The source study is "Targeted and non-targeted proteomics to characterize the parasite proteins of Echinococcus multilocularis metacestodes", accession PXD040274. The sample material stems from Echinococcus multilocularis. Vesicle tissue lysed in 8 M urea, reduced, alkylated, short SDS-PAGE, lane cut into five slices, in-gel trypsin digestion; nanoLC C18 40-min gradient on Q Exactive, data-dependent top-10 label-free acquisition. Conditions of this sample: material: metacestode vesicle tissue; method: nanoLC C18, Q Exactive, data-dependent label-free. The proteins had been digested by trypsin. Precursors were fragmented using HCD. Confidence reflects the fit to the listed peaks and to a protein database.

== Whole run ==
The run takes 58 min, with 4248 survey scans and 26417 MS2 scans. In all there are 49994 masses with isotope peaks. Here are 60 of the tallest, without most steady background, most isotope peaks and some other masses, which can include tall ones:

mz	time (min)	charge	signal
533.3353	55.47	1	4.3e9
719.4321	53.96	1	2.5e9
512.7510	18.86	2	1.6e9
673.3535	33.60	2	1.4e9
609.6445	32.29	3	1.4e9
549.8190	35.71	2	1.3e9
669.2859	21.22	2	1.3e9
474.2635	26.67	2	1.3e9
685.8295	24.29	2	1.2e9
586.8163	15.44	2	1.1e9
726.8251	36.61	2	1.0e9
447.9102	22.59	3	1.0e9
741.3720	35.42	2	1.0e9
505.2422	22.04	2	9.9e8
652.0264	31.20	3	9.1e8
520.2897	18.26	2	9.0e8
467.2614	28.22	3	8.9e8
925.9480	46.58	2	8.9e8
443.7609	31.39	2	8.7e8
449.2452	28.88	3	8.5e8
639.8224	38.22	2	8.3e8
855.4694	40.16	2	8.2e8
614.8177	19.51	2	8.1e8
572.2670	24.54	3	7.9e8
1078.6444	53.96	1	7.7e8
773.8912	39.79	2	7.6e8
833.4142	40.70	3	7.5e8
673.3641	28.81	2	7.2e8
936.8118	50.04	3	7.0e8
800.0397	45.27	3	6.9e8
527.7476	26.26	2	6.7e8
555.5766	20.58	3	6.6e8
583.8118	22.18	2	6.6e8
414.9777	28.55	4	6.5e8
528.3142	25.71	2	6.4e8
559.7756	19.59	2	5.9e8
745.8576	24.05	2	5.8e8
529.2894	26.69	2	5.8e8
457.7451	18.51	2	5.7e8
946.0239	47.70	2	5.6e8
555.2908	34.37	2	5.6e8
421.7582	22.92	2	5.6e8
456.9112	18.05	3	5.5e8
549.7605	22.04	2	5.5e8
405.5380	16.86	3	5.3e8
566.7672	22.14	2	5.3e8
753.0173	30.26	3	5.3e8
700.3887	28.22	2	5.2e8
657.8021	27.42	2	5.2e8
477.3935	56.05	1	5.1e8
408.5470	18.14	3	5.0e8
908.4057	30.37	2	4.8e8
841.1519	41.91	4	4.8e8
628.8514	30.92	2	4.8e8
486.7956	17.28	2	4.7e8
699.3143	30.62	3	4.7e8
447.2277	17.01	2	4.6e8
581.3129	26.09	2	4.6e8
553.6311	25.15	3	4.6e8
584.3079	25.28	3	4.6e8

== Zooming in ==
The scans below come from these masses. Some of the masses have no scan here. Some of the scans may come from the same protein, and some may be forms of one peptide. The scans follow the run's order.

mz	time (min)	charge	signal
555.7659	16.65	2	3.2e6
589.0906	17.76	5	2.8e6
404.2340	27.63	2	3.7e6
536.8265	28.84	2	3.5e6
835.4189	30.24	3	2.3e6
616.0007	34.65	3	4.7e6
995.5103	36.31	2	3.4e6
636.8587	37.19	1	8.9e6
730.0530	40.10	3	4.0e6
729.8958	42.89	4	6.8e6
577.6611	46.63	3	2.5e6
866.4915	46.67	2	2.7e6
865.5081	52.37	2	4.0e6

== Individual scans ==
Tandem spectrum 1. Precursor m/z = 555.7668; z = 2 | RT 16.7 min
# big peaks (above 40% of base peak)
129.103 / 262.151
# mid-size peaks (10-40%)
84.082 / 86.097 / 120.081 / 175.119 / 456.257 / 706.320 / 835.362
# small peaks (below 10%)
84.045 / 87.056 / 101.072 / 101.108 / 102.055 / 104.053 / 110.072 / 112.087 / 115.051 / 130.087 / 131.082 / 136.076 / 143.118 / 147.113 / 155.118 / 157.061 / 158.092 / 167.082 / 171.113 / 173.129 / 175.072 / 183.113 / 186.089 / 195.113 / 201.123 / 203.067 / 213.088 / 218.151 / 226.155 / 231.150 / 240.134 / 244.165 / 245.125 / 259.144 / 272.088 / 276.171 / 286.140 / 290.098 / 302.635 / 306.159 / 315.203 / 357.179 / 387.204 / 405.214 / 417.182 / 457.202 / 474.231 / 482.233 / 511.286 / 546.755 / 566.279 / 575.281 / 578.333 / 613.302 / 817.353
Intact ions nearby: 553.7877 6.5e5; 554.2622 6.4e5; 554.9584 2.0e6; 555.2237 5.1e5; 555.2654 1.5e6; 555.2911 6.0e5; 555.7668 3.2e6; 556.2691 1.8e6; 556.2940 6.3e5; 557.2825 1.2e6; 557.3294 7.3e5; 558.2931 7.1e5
Leading candidate: FKEMTPDSR (prob. 0.99)
From: FABP1 (EmuJ_000550000, A0A068Y4R3)
Interpreted peaks: y1 175.119 | y2 262.151 | y4 474.231 | y5 575.281 | y6 706.320 | y7 835.362 | y8(2+) 482.233 | b2 276.171 | b3 405.214 | y1-17 158.092 | y2-17 245.125 | y4-17 457.202 | y7-18 817.353 | b2-17 259.144 | b3-18 387.204 | Imm-E-18 84.045 | Imm-K-17 84.082 | Imm-K 101.108 | Imm-E 102.055 | Imm-M 104.053 | Imm-R-17 112.087 | Imm-F 120.081

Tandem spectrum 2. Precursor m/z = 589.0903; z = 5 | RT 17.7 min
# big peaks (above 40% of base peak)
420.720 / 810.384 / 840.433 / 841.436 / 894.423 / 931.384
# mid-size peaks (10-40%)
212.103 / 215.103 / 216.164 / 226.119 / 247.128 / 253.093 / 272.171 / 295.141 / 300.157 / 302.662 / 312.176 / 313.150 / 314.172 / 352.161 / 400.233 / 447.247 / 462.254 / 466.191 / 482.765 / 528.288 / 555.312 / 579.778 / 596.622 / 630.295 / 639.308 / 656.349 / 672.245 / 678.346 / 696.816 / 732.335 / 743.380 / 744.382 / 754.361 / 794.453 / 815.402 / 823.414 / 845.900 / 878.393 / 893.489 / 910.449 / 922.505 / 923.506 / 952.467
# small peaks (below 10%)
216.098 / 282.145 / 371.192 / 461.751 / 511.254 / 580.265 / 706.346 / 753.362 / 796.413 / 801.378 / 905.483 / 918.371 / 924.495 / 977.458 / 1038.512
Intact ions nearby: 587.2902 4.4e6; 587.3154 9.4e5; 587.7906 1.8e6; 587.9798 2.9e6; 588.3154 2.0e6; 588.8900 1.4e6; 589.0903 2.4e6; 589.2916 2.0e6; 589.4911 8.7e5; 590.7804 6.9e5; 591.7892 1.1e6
Leading candidate: LAEVAAAGGPNTTPAGVADSHTHHTQHHR at M+1 (prob. 0.95)
From: Transcription factor Dp 1 (EmuJ_000433000, A0A068XXF7)
Interpreted peaks: y2 312.176 | y5 678.346 | y6 815.402 | y7 952.467 | y10(2+) 639.308 | y11(2+) 696.816 | y12(2+) 732.335 | y14(2+) 810.384 | y15(2+) 845.900 | y16(2+) 894.423 | y16(3+) 596.622 | y17(3+) 630.295 | y21(3+) 753.362 | b3 314.172 | b6 555.312 | y14-18(2+) 801.378 | GGP internal 212.103 | PAG internal 226.119 | AEV-18 internal 282.145 | PNT-18 internal 295.141 | AEV internal 300.157 | PNT internal 313.150 | AEVA internal 371.192 | PNTTP internal 511.254

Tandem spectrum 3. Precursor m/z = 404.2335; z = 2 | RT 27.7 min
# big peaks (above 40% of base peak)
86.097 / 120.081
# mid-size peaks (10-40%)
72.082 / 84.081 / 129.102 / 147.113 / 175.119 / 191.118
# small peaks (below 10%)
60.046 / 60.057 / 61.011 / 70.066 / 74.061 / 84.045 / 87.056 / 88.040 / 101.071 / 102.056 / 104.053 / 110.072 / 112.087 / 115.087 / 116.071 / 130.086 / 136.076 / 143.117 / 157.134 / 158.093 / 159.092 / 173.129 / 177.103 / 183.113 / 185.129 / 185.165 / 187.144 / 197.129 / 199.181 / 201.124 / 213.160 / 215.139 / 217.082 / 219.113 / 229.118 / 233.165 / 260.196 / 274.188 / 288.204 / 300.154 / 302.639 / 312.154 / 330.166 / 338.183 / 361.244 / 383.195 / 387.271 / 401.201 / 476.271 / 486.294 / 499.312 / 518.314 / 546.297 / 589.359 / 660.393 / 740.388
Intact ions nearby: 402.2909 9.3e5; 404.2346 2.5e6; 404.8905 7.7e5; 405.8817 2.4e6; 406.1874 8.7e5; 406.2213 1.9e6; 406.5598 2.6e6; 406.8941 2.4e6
Leading candidate: FAIDTLK (prob. 0.99)
From: PRKCA-binding protein (A0A068Y3A5)
Interpreted peaks: y1 147.113 | y2 260.196 | y3 361.244 | y4 476.271 | y5 589.359 | y6 660.393 | b2 219.113 | y1-18 129.102 | y1-17 130.086 | a2 191.118 | AI-28 internal 157.134 | AI internal 185.129 | TL-28 internal 187.144 | TL-18 internal 197.129 | ID-28 internal 201.124 | TL internal 215.139 | DT internal 217.082 | ID internal 229.118 | AID internal 300.154 | IDT-18 internal 312.154 | IDT internal 330.166 | AIDT internal 401.201 | Imm-T 74.061 | Imm-K-17 84.081 | Imm-L/I 86.097 | Imm-D 88.040 | Imm-F 120.081

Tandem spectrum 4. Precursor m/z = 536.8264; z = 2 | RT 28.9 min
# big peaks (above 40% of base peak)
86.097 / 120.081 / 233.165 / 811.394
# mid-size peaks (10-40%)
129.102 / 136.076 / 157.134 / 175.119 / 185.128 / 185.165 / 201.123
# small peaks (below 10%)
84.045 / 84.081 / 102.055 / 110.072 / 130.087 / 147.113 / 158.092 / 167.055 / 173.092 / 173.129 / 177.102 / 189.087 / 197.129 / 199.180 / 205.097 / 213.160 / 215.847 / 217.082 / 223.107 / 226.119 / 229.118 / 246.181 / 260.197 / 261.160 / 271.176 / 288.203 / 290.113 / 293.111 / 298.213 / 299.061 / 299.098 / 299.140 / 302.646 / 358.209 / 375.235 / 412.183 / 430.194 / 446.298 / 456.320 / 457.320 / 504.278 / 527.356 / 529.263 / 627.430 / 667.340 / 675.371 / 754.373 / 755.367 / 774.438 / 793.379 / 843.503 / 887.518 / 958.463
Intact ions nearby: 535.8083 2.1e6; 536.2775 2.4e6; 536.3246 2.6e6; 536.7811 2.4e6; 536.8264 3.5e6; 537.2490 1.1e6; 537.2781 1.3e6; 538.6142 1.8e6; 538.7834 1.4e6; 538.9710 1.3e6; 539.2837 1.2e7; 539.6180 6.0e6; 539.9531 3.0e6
Leading candidate: AILVNDSLVK at M+1 (prob. 0.80)
From: PRKCA-binding protein (A0A068Y3A5), if the peptide is right
Interpreted peaks: y1 147.113 | y2 246.181 | y4 446.298 | y6 675.371 | y7 774.438 | y8 887.518 | b2 185.128 | b3 298.213 | y1-18 129.102 | y1-17 130.087 | a2 157.134 | NDSL internal 430.194 | Imm-K-17 84.081 | Imm-L/I 86.097

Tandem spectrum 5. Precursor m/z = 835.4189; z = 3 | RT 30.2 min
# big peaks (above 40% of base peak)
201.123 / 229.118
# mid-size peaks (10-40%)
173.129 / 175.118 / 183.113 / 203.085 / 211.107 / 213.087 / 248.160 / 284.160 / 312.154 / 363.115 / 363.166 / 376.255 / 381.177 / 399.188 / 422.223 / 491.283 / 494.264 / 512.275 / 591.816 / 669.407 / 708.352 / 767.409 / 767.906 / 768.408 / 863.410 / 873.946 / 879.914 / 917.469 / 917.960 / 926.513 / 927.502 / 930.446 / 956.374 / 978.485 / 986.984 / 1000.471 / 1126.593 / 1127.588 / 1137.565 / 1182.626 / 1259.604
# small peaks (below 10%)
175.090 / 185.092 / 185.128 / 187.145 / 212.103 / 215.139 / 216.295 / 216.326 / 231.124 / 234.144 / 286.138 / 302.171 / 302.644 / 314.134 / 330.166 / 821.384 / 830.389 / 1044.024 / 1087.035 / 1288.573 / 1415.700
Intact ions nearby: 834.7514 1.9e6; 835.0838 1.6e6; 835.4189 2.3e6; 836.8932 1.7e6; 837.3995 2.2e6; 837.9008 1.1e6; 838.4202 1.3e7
Leading candidate: EVTSLITVEDGVMKHEQDDKTK at M+2 (prob. 0.99)
From: FABP1 (EmuJ_000550000, A0A068Y4R3)
Interpreted peaks: y2 248.160 | y3 376.255 | y4 491.283 | y7 863.410 | y8 1000.471 | y10 1259.604 | y12 1415.700 | y12(2+) 708.352 | y14(2+) 830.389 | y15(2+) 879.914 | y16(2+) 930.446 | y17(2+) 986.984 | y19(2+) 1087.035 | y20(2+) 1137.565 | b2 229.118 | b3 330.166 | y14-18(2+) 821.384 | b2-18 211.107 | b3-18 312.154 | b4-18 399.188 | b5-18 512.275 | a2 201.123 | a3 302.171 | IT-28 internal 187.145 | IT internal 215.139

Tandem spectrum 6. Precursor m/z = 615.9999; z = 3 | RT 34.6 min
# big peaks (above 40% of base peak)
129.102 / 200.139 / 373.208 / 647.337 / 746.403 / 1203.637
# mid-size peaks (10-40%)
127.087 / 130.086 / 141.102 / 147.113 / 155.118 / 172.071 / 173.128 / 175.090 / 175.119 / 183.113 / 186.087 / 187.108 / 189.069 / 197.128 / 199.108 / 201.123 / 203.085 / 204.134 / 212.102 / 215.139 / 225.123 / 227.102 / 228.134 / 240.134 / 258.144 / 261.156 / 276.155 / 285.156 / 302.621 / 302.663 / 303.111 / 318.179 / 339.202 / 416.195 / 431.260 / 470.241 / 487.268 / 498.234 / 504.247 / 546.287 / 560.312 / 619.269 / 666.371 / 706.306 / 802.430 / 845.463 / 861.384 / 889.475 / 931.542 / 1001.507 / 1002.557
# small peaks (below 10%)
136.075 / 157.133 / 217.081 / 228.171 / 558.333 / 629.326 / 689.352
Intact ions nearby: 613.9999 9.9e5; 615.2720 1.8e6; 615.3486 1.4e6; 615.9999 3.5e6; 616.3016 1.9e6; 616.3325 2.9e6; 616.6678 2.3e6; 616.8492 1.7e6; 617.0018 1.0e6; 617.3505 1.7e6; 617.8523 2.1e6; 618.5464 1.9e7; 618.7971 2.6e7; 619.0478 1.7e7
Leading candidate: MGNLVKPNFVVTDLGGGK (prob. 0.99)
From: FABP1 (EmuJ_000550000, A0A068Y4R3)
Interpreted peaks: y1 147.113 | y2 204.134 | y3 261.156 | y4 318.179 | y5 431.260 | y6 546.287 | y7 647.337 | y8 746.403 | y9 845.463 | y12 1203.637 | y13(2+) 666.371 | b2 189.069 | b3 303.111 | b4 416.195 | y1-18 129.102 | y1-17 130.086 | y2-17 187.108 | y7-18 629.326 | b5-17 498.234 | GGG internal 172.071 | LGG internal 228.134 | GNL internal 285.156 | KPNF internal 487.268

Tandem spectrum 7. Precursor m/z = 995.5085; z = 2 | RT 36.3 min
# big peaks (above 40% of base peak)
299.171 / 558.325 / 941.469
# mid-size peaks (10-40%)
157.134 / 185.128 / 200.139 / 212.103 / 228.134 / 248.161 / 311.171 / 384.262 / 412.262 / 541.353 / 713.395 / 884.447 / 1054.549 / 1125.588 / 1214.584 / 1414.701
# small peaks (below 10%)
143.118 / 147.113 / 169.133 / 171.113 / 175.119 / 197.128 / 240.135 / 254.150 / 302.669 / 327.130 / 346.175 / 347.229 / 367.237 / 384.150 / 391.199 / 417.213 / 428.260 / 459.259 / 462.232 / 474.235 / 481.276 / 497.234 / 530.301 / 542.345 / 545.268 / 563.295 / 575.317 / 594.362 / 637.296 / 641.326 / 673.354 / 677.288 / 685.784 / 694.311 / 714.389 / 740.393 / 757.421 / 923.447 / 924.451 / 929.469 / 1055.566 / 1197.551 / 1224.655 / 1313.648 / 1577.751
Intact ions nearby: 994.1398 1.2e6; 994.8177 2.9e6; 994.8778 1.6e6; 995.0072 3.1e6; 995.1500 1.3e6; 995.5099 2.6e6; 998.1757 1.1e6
Leading candidate: ALNIYTVC(cam)LGPNDPNVTK at M+1 (prob. 0.90)
Interpreted peaks: y1 147.113 | y2 248.161 | y3 347.229 | y5 558.325 | y6 673.354 | y8 884.447 | y9 941.469 | y10 1054.549 | y11 1214.584 | y12 1313.648 | y13 1414.701 | y14 1577.751 | b2 185.128 | b3 299.171 | b5 575.317 | y9-17 924.451 | y9-18(2+) 462.232 | y11-17 1197.551 | b7-18 757.421 | a2 157.134 | LG-28 internal 143.118 | LG internal 171.113 | LN-28 internal 200.139 | PN internal 212.103 | LN internal 228.134 | PNV internal 311.171 | PND internal 327.130 | GPND internal 384.150 | NIY internal 391.199 | TVC(cam)L internal 474.235 | PNDPNV internal 637.296

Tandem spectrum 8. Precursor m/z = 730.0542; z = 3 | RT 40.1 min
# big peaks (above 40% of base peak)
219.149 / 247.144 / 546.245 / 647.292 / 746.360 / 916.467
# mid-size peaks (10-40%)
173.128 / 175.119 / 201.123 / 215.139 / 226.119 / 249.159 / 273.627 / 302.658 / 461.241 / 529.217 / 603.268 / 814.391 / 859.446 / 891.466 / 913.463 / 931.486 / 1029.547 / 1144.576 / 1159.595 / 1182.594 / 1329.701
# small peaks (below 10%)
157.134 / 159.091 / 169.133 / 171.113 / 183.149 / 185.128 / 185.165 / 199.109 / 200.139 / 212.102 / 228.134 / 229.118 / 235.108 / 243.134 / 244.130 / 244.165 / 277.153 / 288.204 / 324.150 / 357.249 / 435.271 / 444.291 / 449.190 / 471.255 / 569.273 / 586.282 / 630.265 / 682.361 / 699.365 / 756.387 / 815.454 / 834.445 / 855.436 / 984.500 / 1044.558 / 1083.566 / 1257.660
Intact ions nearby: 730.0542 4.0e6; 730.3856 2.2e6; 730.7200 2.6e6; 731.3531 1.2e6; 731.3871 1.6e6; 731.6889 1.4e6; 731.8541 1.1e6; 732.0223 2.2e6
Leading candidate: FVVDIDKNIDIGLVTPNC(cam)R (prob. 0.99)
From: 26S proteasome regulatory subunit 8 (EmuJ_001187600, A0A068Y0N0)
Interpreted peaks: y1 175.119 | y3 449.190 | y4 546.245 | y4(2+) 273.627 | y5 647.292 | y5(2+) 324.150 | y6 746.360 | y7 859.446 | y8 916.467 | y9 1029.547 | y10 1144.576 | y11 1257.660 | b2 247.144 | b4 461.241 | b8 931.486 | b10 1159.595 | b12 1329.701 | y4-17 529.217 | y5-17 630.265 | a2 219.149 | IG internal 171.113 | VT-28 internal 173.128 | TP internal 199.109 | NI-28 internal 200.139 | VT internal 201.123 | PN internal 212.102 | NI internal 228.134 | DI internal 229.118 | DK internal 244.130 | IDKN internal 471.255

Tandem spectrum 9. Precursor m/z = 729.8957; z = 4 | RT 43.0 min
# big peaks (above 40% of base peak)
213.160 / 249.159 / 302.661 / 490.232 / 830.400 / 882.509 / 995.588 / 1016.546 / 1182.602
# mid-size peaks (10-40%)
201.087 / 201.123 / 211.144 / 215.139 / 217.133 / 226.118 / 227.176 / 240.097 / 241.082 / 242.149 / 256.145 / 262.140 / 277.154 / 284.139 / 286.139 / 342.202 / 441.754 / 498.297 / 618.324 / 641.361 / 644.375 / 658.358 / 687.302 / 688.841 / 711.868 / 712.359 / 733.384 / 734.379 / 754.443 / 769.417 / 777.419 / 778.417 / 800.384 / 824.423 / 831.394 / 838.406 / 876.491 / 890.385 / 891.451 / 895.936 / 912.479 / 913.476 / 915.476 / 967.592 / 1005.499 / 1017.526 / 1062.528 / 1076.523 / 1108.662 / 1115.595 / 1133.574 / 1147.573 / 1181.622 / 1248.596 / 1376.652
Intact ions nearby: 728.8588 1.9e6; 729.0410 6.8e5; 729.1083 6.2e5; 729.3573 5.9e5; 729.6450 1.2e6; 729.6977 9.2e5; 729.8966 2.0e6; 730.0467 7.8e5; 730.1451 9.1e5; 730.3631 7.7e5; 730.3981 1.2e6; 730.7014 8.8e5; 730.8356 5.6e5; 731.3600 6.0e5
Leading candidate: LLREELQLLQEQGSYVGEVIKPMDK at M+1 (prob. 0.99)
From: 26S proteasome regulatory subunit 8 (EmuJ_001187600, A0A068Y0N0)
Interpreted peaks: y2 262.140 | y4 490.232 | y5 618.324 | y9 1016.546 | y10 1115.595 | y13(2+) 711.868 | y18(2+) 1017.526 | b2 227.176 | b5 641.361 | b6 754.443 | b7 882.509 | b7(2+) 441.754 | b8 995.588 | b8(2+) 498.297 | b9 1108.662 | y16-17(2+) 895.936 | a8 967.592 | VGE internal 286.139 | EVI internal 342.202

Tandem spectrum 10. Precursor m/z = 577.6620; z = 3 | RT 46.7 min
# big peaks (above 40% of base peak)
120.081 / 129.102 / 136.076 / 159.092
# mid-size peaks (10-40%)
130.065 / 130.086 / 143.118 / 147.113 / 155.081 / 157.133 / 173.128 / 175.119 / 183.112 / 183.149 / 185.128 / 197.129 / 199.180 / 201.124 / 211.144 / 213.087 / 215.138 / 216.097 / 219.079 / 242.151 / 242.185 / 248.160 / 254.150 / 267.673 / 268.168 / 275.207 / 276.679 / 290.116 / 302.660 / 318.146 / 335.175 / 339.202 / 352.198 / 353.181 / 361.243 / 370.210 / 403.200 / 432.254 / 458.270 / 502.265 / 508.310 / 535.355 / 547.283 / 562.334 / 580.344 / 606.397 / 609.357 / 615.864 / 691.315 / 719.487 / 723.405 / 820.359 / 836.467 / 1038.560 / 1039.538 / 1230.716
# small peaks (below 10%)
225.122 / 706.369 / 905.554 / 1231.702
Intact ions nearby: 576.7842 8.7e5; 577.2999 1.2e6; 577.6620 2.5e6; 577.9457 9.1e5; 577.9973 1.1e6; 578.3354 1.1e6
Leading candidate: QLQPIISDLNTFLTK (prob. 0.99)
From: PRKCA-binding protein (A0A068Y3A5)
Interpreted peaks: y1 147.113 | y2 248.160 | y3 361.243 | y4 508.310 | y5 609.357 | y6 723.405 | y9 1038.560 | b2 242.151 | b3 370.210 | b5 580.344 | y1-18 129.102 | y1-17 130.086 | y6-17 706.369 | b2-17 225.122 | b3-18 352.198 | b3-17 353.181 | b5-18 562.334 | LQP internal 339.202 | Imm-F 120.081

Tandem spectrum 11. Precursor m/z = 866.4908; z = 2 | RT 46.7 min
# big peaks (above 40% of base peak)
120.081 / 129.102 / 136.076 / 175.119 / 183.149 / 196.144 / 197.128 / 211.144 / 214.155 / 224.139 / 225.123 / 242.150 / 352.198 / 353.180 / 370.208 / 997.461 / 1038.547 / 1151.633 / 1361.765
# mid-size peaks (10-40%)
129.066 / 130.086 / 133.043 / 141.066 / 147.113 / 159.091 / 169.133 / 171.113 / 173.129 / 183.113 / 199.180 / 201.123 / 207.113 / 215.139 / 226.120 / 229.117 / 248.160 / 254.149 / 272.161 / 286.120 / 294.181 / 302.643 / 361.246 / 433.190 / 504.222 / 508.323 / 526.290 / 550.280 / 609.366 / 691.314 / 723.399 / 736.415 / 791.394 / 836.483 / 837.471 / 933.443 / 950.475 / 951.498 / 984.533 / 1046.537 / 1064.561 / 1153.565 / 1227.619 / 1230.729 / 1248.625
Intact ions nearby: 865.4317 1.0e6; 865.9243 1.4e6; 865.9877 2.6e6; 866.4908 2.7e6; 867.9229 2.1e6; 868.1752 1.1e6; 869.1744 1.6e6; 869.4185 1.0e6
Leading candidate: QLQPIISDLNTFLTK at M+1 (prob. 0.99)
From: PRKCA-binding protein (A0A068Y3A5)
Interpreted peaks: y1 147.113 | y2 248.160 | y3 361.246 | y4 508.323 | y5 609.366 | y6 723.399 | y7 836.483 | y8 951.498 | y9 1038.547 | y10 1151.633 | y12 1361.765 | b2 242.150 | b3 370.208 | y1-18 129.102 | y1-17 130.086 | y13-18(2+) 736.415 | b2-18 224.139 | b2-17 225.123 | b3-18 352.198 | b3-17 353.180 | a2 214.155 | IS-28 internal 173.129 | IS-18 internal 183.113 | PI-28 internal 183.149 | LT-18 internal 197.128 | IS internal 201.123 | PI internal 211.144 | LT internal 215.139 | QP internal 226.120 | DL internal 229.117 | PIISD internal 526.290 | Imm-F 120.081

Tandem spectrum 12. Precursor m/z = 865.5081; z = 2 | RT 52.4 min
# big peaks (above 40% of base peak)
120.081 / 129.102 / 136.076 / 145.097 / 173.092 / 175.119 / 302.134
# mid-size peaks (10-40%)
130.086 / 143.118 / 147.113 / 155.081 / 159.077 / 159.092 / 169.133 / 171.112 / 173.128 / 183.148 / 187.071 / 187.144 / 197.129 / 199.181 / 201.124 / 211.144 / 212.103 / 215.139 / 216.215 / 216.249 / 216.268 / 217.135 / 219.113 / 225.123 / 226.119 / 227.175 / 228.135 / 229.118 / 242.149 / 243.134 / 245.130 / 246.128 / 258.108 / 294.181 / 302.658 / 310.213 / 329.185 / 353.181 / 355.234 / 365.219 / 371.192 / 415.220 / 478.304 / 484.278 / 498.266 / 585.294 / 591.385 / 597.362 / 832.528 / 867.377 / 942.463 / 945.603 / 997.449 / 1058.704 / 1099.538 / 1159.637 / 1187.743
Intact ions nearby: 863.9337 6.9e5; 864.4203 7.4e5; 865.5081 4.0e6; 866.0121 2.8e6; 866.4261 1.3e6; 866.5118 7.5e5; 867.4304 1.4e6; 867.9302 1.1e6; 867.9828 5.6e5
Leading candidate: TAEIQELILQLIAFK (prob. 0.99)
From: Transcription factor Dp 1 (EmuJ_000433000, A0A068XXF7)
Interpreted peaks: y1 147.113 | y2 294.181 | y3 365.219 | y4 478.304 | y5 591.385 | y7 832.528 | y8 945.603 | y9 1058.704 | y10 1187.743 | b2 173.092 | b3 302.134 | b4 415.220 | y1-18 129.102 | y1-17 130.086 | b2-18 155.081 | a2 145.097 | EIQ-18 internal 353.181 | ILQ internal 355.234 | EIQ internal 371.192 | IQEL internal 484.278 | Imm-F 120.081

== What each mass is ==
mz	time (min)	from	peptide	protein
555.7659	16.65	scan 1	FKEMTPDSR	FABP1 (A0A068Y4R3)
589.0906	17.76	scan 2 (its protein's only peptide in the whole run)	LAEVAAAGGPNTTPAGVADSHTHHTQHHR at M+1	Transcription factor Dp 1 (A0A068XXF7) (rests on one peptide)
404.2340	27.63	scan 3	FAIDTLK	PRKCA-binding protein (A0A068Y3A5)
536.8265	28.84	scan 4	AILVNDSLVK at M+1 (uncertain)	PRKCA-binding protein (A0A068Y3A5), if the peptide is right
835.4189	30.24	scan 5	EVTSLITVEDGVMKHEQDDKTK at M+2	FABP1 (A0A068Y4R3)
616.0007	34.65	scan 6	MGNLVKPNFVVTDLGGGK	FABP1 (A0A068Y4R3)
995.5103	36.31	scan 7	ALNIYTVC(cam)LGPNDPNVTK at M+1	-
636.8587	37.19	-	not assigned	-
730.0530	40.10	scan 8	FVVDIDKNIDIGLVTPNC(cam)R	26S proteasome regulatory subunit 8 (A0A068Y0N0)
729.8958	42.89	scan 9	LLREELQLLQEQGSYVGEVIKPMDK at M+1	26S proteasome regulatory subunit 8 (A0A068Y0N0)
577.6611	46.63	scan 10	QLQPIISDLNTFLTK	PRKCA-binding protein (A0A068Y3A5)
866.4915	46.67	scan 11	QLQPIISDLNTFLTK at M+1	PRKCA-binding protein (A0A068Y3A5)
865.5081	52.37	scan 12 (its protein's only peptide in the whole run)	TAEIQELILQLIAFK	Transcription factor Dp 1 (A0A068XXF7) (rests on one peptide)

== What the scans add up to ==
- Scans 1, 5 and 6: 3 peptides of FABP1 (EmuJ_000550000, A0A068Y4R3). These scans cover residues 32-49 and 71-101 of its 133 residues.
- Scans 2 and 12: 2 peptides of Transcription factor Dp 1 (EmuJ_000433000, A0A068XXF7). These scans cover residues 313-327 and 486-514 of its 675 residues.
- Scans 3, 10 and 11: 2 peptides of PRKCA-binding protein (A0A068Y3A5). These scans cover residues 218-239 of its 328 residues. Scan 4 may belong here too.
- Scans 8 and 9: 2 peptides of 26S proteasome regulatory subunit 8 (EmuJ_001187600, A0A068Y0N0). These scans cover residues 82-106 and 119-137 of its 430 residues.